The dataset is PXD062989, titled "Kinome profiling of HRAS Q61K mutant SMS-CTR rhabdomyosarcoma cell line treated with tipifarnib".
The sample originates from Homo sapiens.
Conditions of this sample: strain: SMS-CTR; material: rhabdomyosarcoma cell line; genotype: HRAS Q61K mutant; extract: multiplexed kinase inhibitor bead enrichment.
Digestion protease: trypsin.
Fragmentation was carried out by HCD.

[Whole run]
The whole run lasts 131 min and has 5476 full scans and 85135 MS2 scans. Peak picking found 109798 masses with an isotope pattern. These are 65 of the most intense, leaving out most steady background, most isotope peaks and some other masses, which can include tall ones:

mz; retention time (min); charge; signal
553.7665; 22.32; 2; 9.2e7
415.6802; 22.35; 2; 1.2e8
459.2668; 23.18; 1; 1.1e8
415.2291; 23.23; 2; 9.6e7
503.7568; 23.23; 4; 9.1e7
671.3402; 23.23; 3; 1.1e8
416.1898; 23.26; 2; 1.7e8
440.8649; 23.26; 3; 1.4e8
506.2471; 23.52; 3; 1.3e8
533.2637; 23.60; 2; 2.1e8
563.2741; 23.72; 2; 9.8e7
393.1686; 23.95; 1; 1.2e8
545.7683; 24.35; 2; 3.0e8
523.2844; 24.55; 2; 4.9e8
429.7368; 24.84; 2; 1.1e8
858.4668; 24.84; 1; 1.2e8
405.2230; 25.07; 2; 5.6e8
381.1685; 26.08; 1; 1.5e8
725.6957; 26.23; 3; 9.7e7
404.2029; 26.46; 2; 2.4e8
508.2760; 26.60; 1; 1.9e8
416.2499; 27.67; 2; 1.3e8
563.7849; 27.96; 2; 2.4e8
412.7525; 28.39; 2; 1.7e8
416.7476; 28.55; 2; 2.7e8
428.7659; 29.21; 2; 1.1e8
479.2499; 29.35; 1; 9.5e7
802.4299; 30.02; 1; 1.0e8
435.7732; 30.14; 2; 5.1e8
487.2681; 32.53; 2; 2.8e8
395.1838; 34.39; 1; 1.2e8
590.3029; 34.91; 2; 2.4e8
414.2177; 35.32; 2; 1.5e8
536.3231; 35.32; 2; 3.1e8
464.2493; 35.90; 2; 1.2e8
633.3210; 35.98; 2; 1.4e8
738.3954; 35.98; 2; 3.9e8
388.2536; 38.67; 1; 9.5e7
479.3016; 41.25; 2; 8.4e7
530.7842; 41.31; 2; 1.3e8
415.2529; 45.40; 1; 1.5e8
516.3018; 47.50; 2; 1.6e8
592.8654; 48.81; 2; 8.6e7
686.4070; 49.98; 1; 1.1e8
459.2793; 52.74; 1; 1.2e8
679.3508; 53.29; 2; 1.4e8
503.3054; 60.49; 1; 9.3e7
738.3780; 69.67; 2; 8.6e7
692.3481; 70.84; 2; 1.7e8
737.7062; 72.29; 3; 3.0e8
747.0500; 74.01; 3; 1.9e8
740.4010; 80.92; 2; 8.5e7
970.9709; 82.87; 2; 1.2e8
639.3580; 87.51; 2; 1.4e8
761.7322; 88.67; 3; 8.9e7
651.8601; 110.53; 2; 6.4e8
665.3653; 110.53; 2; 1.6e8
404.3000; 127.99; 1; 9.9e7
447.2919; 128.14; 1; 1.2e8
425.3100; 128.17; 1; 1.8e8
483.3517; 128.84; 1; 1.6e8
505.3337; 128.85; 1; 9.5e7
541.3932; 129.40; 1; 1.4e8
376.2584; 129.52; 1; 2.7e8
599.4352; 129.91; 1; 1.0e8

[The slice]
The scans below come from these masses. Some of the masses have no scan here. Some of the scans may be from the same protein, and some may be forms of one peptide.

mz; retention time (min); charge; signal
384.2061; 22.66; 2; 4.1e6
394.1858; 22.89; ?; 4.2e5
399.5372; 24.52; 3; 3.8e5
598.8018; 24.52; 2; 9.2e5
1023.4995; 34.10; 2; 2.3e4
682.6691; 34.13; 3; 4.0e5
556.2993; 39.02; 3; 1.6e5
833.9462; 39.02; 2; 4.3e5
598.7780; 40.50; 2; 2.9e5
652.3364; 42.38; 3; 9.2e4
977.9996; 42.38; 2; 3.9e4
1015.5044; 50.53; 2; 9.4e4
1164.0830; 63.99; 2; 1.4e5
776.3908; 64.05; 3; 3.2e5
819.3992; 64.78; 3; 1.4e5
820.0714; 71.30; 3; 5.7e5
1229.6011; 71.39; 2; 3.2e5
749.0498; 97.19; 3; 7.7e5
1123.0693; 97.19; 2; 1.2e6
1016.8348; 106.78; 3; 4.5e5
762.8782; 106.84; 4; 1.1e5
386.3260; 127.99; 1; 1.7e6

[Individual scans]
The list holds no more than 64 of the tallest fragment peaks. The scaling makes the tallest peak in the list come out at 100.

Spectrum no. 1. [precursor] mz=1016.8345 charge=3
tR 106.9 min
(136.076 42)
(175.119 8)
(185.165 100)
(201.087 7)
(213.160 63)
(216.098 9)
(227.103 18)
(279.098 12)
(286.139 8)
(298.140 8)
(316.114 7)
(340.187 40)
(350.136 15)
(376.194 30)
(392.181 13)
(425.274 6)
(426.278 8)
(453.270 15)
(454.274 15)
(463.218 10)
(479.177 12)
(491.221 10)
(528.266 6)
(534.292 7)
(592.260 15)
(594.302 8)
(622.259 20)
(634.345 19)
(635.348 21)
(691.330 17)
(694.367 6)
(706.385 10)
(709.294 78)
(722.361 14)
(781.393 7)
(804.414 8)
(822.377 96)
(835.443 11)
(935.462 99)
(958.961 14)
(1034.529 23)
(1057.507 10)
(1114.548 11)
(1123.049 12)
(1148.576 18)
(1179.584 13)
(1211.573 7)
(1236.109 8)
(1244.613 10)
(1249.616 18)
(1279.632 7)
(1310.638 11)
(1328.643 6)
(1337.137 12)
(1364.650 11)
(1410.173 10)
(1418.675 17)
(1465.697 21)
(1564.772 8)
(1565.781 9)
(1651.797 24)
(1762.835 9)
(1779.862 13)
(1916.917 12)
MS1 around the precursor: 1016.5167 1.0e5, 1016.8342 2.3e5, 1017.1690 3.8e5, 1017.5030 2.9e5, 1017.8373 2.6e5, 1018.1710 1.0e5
Proposed peptide: VLYDAEISQIHQSVTDTNVILSMDNSR [99%]
Source protein: Keratin, type II cytoskeletal 2 epidermal (KRT2, P35908) (or a close relative), a common contaminant
Assignments:
ion	m/z
imm Y	136.076
y1	175.119
a2	185.165
int AE	201.087
b2	213.160
int SQ	216.098
int YD	279.098
int DAE	316.114
int YDA	350.136
y3	376.194
int LYD	392.181
int LYDA	463.218
int YDAE	479.177
y4	491.221
y5	622.259
b6	691.330
y6	709.294
b7	804.414
y7	822.377
y8	935.462
y17^2	958.961
y9	1034.529
y20^2	1123.049
y10	1148.576
y21^2	1179.584
y11	1249.616
b24-17^2	1328.643
y12	1364.650
y25-17^2	1410.173
y25^2	1418.675
y13	1465.697
y14	1564.772
y14 isotope	1565.781
y15	1651.797
y16-17	1762.835
y16	1779.862
y17	1916.917

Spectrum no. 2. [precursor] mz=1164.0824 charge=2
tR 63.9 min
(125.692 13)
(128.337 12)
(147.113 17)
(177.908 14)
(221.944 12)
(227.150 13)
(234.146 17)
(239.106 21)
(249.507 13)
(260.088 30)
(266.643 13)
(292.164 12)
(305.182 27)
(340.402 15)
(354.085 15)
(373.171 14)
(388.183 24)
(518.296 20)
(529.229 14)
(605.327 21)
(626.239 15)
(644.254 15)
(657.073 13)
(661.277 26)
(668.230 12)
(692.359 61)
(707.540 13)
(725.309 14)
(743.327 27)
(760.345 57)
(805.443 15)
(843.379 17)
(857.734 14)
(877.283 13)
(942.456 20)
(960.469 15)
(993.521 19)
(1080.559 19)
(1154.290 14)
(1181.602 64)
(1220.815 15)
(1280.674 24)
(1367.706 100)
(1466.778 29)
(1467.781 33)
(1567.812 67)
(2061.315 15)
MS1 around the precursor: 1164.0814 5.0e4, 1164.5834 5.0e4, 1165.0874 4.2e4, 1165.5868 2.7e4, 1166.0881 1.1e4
Proposed peptide: SGDLSSNVTVSVTSSTISSNVASK [99%]
Source protein: Keratin, type II cytoskeletal 2 epidermal (KRT2, P35908) (or a close relative), a common contaminant
Assignments:
ion	m/z
y1	147.113
y2	234.146
b3	260.088
y3	305.182
b4	373.171
int SSNV	388.183
y5	518.296
b6-18	529.229
y6	605.327
b7-17	644.254
b7	661.277
y7	692.359
b8-17	743.327
b8	760.345
y8	805.443
b9-18	843.379
b10-18	942.456
b10	960.469
y10	993.521
y11	1080.559
y12	1181.602
y13	1280.674
y14	1367.706
y15	1466.778
y15 isotope	1467.781
y16	1567.812

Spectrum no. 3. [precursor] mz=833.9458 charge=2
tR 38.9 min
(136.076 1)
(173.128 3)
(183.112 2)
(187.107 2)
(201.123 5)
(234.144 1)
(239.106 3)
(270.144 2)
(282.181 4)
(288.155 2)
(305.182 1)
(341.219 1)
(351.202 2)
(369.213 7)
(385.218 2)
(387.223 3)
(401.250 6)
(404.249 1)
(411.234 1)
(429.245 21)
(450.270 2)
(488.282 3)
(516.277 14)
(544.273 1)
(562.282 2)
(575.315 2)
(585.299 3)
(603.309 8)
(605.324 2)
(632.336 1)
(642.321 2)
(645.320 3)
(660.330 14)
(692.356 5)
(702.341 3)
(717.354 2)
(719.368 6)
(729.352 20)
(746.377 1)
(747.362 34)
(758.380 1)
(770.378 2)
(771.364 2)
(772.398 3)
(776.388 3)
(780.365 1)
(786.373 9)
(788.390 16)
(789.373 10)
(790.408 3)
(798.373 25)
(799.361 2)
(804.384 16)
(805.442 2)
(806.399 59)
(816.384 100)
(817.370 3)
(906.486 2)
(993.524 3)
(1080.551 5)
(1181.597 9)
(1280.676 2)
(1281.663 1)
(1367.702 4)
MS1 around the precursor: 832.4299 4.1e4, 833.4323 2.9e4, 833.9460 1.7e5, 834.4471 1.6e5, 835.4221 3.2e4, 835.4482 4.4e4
Compared with scan 2, this peptide measures about 660.27 Da lighter. Recurring here: that scan's y6, y7, y8, y10, y11, y12, y13 and y14.
Proposed peptide: VTVSVTSSTISSNVASK [90%]
Source protein: Keratin, type II cytoskeletal 2 epidermal (KRT2, P35908) (or a close relative), a common contaminant
Assignments:
ion	m/z
a2	173.128
b2-18	183.112
b2	201.123
y2	234.144
b3-18	282.181
y3-17	288.155
y3	305.182
b4-18	369.213
b4	387.223
y4	404.249
y6	605.324
y7	692.356
y8	805.442
y9	906.486
y10	993.524
y11	1080.551
y12	1181.597
y13	1280.676
y14	1367.702

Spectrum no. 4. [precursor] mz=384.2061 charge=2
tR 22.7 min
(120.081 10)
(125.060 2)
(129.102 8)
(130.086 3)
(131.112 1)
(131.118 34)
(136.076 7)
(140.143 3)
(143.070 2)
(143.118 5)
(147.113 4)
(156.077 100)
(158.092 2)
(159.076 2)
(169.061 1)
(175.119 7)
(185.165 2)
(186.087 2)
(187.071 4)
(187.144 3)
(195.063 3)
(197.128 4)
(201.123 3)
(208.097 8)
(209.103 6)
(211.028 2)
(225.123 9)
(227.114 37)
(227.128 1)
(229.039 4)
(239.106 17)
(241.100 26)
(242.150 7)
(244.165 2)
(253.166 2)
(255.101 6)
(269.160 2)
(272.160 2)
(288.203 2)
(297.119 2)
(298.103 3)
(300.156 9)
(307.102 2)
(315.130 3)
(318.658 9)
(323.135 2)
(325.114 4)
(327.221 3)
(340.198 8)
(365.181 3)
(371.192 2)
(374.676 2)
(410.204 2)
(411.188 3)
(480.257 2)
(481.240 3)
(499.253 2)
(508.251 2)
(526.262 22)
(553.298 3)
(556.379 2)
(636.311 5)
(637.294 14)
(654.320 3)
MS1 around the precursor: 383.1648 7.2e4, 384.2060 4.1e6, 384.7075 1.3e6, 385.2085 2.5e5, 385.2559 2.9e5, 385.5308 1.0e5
Proposed peptide: LQGEIAH [98%]
Source protein: Keratin, type II cytoskeletal 2 epidermal (KRT2, P35908) (or a close relative), a common contaminant
Assignments:
ion	m/z
y1	156.077
int QG-28	158.092
int GE-28	159.076
int GE-18	169.061
int QG	186.087
int GE	187.071
y2-18	209.103
b2-17	225.123
y2	227.114
b2	242.150
int QGE-18	297.119
int GEI	300.156
int QGE	315.130
y6-18^2	318.658
y3	340.198
int GEIA	371.192
b4-18	410.204
b4-17	411.188
y5-18	508.251
y5	526.262
y6-18	636.311
y6-17	637.294
y6	654.320

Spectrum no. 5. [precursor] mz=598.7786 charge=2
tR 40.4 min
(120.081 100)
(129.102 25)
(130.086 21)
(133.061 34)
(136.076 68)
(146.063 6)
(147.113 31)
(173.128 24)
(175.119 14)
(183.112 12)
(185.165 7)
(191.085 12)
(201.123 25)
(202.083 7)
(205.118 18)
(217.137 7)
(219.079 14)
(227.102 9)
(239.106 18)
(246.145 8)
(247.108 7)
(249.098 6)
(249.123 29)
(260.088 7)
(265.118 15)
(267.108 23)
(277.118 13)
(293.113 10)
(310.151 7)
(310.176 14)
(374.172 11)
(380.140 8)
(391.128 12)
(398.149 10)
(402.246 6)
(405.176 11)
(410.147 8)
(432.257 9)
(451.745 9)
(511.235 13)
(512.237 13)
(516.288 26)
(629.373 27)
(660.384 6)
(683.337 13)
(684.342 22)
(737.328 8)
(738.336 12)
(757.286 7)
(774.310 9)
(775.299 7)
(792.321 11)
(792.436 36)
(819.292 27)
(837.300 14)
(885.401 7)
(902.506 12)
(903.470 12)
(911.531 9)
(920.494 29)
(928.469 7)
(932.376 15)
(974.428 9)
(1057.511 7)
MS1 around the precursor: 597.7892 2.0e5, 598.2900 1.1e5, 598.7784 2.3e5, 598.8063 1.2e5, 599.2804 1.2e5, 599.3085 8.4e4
Proposed peptide: MSGDLSSNVTVS [80%]
Source protein: Keratin, type II cytoskeletal 2 epidermal (KRT2, P35908) (or a close relative), a common contaminant, if the peptide is right
Assignments:
ion	m/z
a2	191.085
y2	205.118
b2	219.079
b4	391.128
b8-18	774.310
b8-17	775.299
b8	792.321
b10-18	974.428

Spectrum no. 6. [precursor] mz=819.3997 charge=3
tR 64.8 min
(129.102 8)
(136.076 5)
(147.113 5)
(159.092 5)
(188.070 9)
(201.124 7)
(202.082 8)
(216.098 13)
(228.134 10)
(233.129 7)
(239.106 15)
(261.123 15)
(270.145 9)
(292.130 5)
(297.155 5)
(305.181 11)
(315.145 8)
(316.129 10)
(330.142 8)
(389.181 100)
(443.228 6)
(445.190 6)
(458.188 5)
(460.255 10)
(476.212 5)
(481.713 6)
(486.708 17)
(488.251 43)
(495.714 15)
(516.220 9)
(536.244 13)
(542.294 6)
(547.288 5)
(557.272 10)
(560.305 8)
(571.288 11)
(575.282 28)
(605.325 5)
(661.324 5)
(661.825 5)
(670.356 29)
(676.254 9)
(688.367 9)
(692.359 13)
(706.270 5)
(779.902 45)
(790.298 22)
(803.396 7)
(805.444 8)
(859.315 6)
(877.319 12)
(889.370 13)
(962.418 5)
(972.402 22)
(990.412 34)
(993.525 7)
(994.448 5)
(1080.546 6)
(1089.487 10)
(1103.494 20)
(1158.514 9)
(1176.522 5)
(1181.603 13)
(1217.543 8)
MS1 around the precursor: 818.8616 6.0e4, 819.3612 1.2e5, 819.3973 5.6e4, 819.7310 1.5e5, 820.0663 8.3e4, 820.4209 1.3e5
Proposed peptide: M[Oxidation]S[Dehydrated]GDLSSNVTVSVTSSTISSNVASK [25%]; M[Oxidation]SGDLS[Dehydrated]SNVTVSVTSSTISSNVASK [25%]; M[Oxidation]SGDLSS[Dehydrated]NVTVSVTSSTISSNVASK [25%]; M[Oxidation]SGD[Dehydrated]LSSNVTVSVTSSTISSNVASK [5%]
Source protein: Keratin, type II cytoskeletal 2 epidermal (KRT2, P35908) (or a close relative), a common contaminant
Assignments (best match):
ion	m/z
y1-18	129.102
y1	147.113
y3	305.181
y10-18^2	488.251
y6	605.325
b7	676.254
y7	692.359
b8	790.298
y8	805.444
b9	889.370
a10	962.418
b10-18	972.402
b10	990.412
y10	993.525
y11	1080.546
b11	1089.487
b12-18	1158.514
b12	1176.522
y12	1181.603

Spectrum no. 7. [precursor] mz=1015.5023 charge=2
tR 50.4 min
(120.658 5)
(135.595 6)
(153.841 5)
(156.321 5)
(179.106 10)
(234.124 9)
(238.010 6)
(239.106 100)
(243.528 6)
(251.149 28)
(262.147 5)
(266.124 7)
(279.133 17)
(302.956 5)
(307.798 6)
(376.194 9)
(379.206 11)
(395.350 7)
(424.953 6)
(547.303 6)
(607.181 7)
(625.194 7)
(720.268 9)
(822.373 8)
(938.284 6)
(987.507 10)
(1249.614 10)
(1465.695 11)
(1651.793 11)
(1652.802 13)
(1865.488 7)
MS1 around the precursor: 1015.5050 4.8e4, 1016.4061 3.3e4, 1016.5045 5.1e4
Against scan 1, the neutral mass is about 1018.49 Da lighter. The peaks in common include that scan's y3, y7, y11, y13 and y15.
Proposed peptide: IHQSVTDTNVILSMDNSR [90%]
Source protein: Keratin, type II cytoskeletal 2 epidermal (KRT2, P35908) (or a close relative), a common contaminant
Assignments:
ion	m/z
b2	251.149
y2	262.147
y3	376.194
b3	379.206
b5-18	547.303
y7	822.373
y11	1249.614
y13	1465.695
y15	1651.793
y15 isotope	1652.802

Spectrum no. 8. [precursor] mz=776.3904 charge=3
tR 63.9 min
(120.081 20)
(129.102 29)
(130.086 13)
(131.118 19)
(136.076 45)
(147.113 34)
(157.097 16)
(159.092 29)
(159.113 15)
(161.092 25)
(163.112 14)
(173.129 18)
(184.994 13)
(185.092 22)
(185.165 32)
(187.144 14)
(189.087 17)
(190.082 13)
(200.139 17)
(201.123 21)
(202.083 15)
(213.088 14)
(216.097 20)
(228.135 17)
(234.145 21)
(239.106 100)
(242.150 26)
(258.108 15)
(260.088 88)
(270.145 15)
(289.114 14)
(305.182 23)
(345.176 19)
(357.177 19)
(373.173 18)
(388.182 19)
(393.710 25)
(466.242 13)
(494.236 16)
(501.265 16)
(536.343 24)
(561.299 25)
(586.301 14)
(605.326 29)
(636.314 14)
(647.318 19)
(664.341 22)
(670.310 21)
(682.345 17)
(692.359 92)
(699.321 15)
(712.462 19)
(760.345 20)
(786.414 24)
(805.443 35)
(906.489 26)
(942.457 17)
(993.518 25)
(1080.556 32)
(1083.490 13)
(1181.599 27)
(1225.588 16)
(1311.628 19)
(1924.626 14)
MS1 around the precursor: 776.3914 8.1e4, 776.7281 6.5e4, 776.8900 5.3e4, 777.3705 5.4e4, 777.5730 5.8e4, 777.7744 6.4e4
The same neutral mass as scan 2, in a different charge state and at about the same time. The peaks in common include that scan's y2, y3, y6, y7, y8, y10, y11 and y12.
Proposed peptide: SGDLSSNVTVSVTSSTISSNVASK [99%]
Source protein: Keratin, type II cytoskeletal 2 epidermal (KRT2, P35908) (or a close relative), a common contaminant
Assignments:
ion	m/z
y1-18	129.102
y1-17	130.086
y1	147.113
y2	234.145
b3	260.088
int SSN	289.114
y3	305.182
a4	345.176
b4	373.173
int SSNV	388.182
y5-17	501.265
y6	605.326
y7	692.359
b8	760.345
y8	805.443
y9	906.489
b10-18	942.457
y10	993.518
y11	1080.556
y12	1181.599

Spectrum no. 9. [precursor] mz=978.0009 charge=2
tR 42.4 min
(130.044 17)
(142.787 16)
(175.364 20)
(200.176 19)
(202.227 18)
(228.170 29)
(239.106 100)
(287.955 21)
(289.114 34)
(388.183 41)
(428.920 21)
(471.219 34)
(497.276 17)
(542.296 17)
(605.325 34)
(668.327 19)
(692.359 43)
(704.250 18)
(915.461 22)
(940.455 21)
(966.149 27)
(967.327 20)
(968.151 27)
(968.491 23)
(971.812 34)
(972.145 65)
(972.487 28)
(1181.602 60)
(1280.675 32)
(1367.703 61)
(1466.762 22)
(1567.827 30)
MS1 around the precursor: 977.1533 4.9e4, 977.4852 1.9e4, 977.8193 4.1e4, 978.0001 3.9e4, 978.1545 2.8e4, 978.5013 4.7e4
Compared with scan 3, the neutral mass is about 288.11 Da heavier. The peaks in common include scan 3's y6, y7, y12, y13 and y14.
Proposed peptide: SSNVTVSVTSSTISSNVASK [90%]
Source protein: Keratin, type II cytoskeletal 2 epidermal (KRT2, P35908) (or a close relative), a common contaminant
Assignments:
ion	m/z
b3	289.114
b4	388.183
b5-18	471.219
y6	605.325
y7	692.359
y12	1181.602
y13	1280.675
y14	1367.703
y15	1466.762
y16	1567.827

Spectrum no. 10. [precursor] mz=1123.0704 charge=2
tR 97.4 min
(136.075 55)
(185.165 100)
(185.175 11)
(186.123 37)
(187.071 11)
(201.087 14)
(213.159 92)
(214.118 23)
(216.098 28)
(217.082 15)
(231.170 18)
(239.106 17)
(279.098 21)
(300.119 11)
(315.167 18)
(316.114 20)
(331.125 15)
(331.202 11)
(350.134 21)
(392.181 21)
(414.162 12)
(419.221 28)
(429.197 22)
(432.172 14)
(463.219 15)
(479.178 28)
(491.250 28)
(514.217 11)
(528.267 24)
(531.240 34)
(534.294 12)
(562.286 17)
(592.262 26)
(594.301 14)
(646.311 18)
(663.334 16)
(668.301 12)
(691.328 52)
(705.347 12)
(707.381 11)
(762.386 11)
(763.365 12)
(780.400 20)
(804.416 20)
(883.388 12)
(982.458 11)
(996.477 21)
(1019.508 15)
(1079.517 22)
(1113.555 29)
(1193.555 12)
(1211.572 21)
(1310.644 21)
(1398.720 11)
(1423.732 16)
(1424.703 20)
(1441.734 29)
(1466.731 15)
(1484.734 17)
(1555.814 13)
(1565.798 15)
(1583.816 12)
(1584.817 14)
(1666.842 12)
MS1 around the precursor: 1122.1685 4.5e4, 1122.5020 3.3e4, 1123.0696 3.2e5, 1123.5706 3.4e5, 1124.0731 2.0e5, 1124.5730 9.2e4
Relative to scan 1, the neutral mass is about 803.36 Da lighter. The peaks in common include scan 1's b2, b6 and b7. Moved by the same mass: scan 1's y9 to 231.170 (y2 here), y17 to 1113.555 (y10 here).
Proposed peptide: VLYDAEISQIHQSVTDTNVI [99%]
Source protein: Keratin, type II cytoskeletal 2 epidermal (KRT2, P35908) (or a close relative), a common contaminant
Assignments:
ion	m/z
imm Y	136.075
a2	185.165
int NV-28	186.123
int DA	187.071
int AE	201.087
b2	213.159
int NV	214.118
int SQ	216.098
int TD	217.082
y2	231.170
int YD	279.098
int QSV	315.167
int DAE	316.114
int DTN	331.125
int YDA	350.134
int LYD	392.181
int DAEI	429.197
int TDTN	432.172
int LYDA	463.219
int YDAE	479.178
b4	491.250
a5	534.294
b5	562.286
a6	663.334
b6	691.328
b7	804.416
b9	1019.508
y10	1113.555
y13-18	1423.732
y13-17	1424.703
y13	1441.734
b13-18	1466.731
b13	1484.734
a14	1555.814
b14-18	1565.798
b14	1583.816
b14 isotope	1584.817
b15-18	1666.842

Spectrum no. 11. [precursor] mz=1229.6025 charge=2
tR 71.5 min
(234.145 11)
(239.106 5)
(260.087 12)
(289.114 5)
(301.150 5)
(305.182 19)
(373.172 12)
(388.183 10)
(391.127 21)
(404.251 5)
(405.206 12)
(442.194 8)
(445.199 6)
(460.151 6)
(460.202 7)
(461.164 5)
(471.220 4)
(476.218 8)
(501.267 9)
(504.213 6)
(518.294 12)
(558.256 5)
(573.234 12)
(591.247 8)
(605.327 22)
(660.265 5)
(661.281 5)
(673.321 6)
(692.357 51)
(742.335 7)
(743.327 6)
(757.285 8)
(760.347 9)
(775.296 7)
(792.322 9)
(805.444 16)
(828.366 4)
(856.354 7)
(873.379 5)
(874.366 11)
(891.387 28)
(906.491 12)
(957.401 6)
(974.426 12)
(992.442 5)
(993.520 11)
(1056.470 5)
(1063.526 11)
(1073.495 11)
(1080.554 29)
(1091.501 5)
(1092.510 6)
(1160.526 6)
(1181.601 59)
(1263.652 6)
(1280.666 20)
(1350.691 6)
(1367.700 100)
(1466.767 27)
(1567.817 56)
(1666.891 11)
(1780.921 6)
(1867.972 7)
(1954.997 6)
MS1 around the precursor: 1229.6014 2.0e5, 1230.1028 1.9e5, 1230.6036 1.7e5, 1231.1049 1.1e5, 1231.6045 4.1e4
Against scan 2, this peptide measures about 131.04 Da heavier. Shared peaks include scan 2's y8, y10, y11, y12, y13, y14, y15 and y16. Moved by the same mass: that scan's b3 to 391.127 (b4 here), b4 to 504.213 (b5 here), b7 to 792.322 (b8 here), b8 to 891.387 (b9 here), b10 to 1091.501 (b11 here).
Proposed peptide: MSGDLSSNVTVSVTSSTISSNVASK [99%]
Source protein: Keratin, type II cytoskeletal 2 epidermal (KRT2, P35908) (or a close relative), a common contaminant
Assignments:
ion	m/z
y2	234.145
int SGD	260.087
int SSN	289.114
int SNV	301.150
y3	305.182
int SGDL	373.172
int SSNV	388.183
b4	391.127
y4	404.251
a5	476.218
y5-17	501.267
b5	504.213
y5	518.294
b6-18	573.234
b6	591.247
y6	605.327
b7-18	660.265
y7	692.357
b8-17	775.296
b8	792.322
y8	805.444
b9-18	873.379
b9-17	874.366
b9	891.387
y9	906.491
b10-18	974.426
b10	992.442
y10	993.520
y11-17	1063.526
b11-18	1073.495
y11	1080.554
b11	1091.501
b11 isotope	1092.510
b12-18	1160.526
y12	1181.601
y13-17	1263.652
y13	1280.666
y14	1367.700
y15	1466.767
y16	1567.817
y17	1666.891
y18	1780.921
y19	1867.972
y20	1954.997

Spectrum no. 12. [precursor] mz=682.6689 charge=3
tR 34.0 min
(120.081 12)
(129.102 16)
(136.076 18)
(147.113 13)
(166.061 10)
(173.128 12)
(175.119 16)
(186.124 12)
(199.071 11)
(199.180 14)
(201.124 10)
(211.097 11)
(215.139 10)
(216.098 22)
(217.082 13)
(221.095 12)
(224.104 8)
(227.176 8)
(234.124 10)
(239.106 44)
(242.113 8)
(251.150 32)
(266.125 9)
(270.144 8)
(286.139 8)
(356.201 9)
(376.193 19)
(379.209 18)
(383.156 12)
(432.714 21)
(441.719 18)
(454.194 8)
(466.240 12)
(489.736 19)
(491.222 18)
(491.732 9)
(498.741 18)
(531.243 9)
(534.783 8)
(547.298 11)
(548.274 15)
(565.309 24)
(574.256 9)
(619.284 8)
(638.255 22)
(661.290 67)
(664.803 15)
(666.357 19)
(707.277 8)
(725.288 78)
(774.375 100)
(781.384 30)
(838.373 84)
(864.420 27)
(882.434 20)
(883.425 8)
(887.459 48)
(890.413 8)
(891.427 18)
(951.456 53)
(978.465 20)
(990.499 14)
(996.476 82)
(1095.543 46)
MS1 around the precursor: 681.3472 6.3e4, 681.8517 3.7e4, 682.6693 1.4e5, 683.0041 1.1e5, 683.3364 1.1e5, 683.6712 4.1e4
Compared with scan 7, this peptide measures about 15.99 Da heavier. Shared peaks include that scan's b2, b3 and y3. Moved by the same mass: that scan's y7 to 838.373.
Proposed peptide: IHQSVTDTNVILSM[Oxidation]DNSR [99%]
Source protein: Keratin, type II cytoskeletal 2 epidermal (KRT2, P35908) (or a close relative), a common contaminant
Assignments:
ion	m/z
int VT-28	173.128
y1	175.119
int TD-18	199.071
int IL-28	199.180
int VT	201.124
int QS	216.098
int TD	217.082
int IL	227.176
b2	251.150
int HQ	266.125
y3	376.193
b3	379.209
b8-18^2	432.714
b8^2	441.719
b4	466.240
b9-18^2	489.736
y4	491.222
b9^2	498.741
b5-18	547.298
b10^2	548.274
b5	565.309
y5-64	574.256
y5	638.255
y6-64	661.290
b6	666.357
y6-18	707.277
y6	725.288
y7-64	774.375
b7	781.384
y7	838.373
b8-18	864.420
b8	882.434
y8-64	887.459
y8	951.456
b9-18	978.465
b9	996.476
b10	1095.543

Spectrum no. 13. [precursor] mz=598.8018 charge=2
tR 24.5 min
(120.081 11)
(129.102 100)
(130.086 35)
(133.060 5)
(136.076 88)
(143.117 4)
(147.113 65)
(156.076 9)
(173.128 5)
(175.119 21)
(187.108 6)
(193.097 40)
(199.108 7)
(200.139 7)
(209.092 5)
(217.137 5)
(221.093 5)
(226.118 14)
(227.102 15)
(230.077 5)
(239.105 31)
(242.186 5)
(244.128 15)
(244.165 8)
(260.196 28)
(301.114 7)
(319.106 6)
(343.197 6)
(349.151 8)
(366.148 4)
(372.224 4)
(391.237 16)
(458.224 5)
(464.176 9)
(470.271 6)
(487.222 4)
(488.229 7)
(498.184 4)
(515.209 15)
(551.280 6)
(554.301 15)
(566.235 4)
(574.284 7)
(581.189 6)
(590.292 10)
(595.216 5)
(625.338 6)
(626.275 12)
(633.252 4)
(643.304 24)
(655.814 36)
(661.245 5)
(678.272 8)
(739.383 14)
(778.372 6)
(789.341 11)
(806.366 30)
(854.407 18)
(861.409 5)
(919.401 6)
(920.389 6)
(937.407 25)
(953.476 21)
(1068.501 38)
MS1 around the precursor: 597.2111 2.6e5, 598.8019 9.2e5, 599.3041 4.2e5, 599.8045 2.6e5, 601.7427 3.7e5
Proposed peptide: KDVDNAYMIK [99%]
Source protein: Keratin, type II cytoskeletal 2 epidermal (KRT2, P35908) (or a close relative), a common contaminant
Assignments:
ion	m/z
y1-18	129.102
y1-17	130.086
imm Y	136.076
y1	147.113
b2-18	226.118
b2-17	227.102
int DN	230.077
y2-18	242.186
b2	244.128
y2	260.196
int DNA	301.114
b3	343.197
int NAY	349.151
int AYM	366.148
y3	391.237
b4	458.224
int DNAY	464.176
y4	554.301
p-17^2	590.292
y5	625.338
b6-17	626.275
b6	643.304
y6	739.383
a7	778.372
b7-17	789.341
b7	806.366
y7	854.407
b8-18	919.401
b8-17	920.389
b8	937.407
y8	953.476
y9	1068.501

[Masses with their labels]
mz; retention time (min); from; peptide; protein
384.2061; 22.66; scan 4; LQGEIAH; KRT2 (or a close relative), a contaminant
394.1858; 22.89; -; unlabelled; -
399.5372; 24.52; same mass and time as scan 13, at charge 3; KDVDNAYMIK; KRT2 (or a close relative), a contaminant
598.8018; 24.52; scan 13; KDVDNAYMIK; KRT2 (or a close relative), a contaminant
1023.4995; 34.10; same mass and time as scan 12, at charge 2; IHQSVTDTNVILSM[Oxidation]DNSR; KRT2 (or a close relative), a contaminant
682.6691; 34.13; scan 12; IHQSVTDTNVILSM[Oxidation]DNSR; KRT2 (or a close relative), a contaminant
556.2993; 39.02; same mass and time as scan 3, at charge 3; VTVSVTSSTISSNVASK; KRT2 (or a close relative), a contaminant
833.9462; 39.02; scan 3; VTVSVTSSTISSNVASK; KRT2 (or a close relative), a contaminant
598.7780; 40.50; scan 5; MSGDLSSNVTVS (uncertain); KRT2 (or a close relative), a contaminant, if the peptide is right
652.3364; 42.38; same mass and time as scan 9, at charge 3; SSNVTVSVTSSTISSNVASK; KRT2 (or a close relative), a contaminant
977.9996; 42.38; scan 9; SSNVTVSVTSSTISSNVASK; KRT2 (or a close relative), a contaminant
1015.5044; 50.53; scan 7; IHQSVTDTNVILSMDNSR; KRT2 (or a close relative), a contaminant
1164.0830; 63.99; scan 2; SGDLSSNVTVSVTSSTISSNVASK; KRT2 (or a close relative), a contaminant
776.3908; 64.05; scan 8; SGDLSSNVTVSVTSSTISSNVASK; KRT2 (or a close relative), a contaminant
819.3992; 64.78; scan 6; M[Oxidation]S[Dehydrated]GDLSSNVTVSVTSSTISSNVASK (site uncertain); KRT2 (or a close relative), a contaminant
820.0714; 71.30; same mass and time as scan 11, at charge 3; MSGDLSSNVTVSVTSSTISSNVASK; KRT2 (or a close relative), a contaminant
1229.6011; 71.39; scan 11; MSGDLSSNVTVSVTSSTISSNVASK; KRT2 (or a close relative), a contaminant
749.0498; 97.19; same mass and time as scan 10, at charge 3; VLYDAEISQIHQSVTDTNVI; KRT2 (or a close relative), a contaminant
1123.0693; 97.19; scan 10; VLYDAEISQIHQSVTDTNVI; KRT2 (or a close relative), a contaminant
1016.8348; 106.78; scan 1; VLYDAEISQIHQSVTDTNVILSMDNSR; KRT2 (or a close relative), a contaminant
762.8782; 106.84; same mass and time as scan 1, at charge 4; VLYDAEISQIHQSVTDTNVILSMDNSR; KRT2 (or a close relative), a contaminant
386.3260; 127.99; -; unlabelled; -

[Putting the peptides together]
- Scans 1, 2, 3, 4, 6, 7, 8, 9, 10, 11, 12 and 13: 9 peptides of Keratin, type II cytoskeletal 2 epidermal (KRT2, P35908), a common contaminant. These scans cover residues 287-296, 315-341, 406-412 and 491-515 of its 639 residues. Scan 5 may belong here too.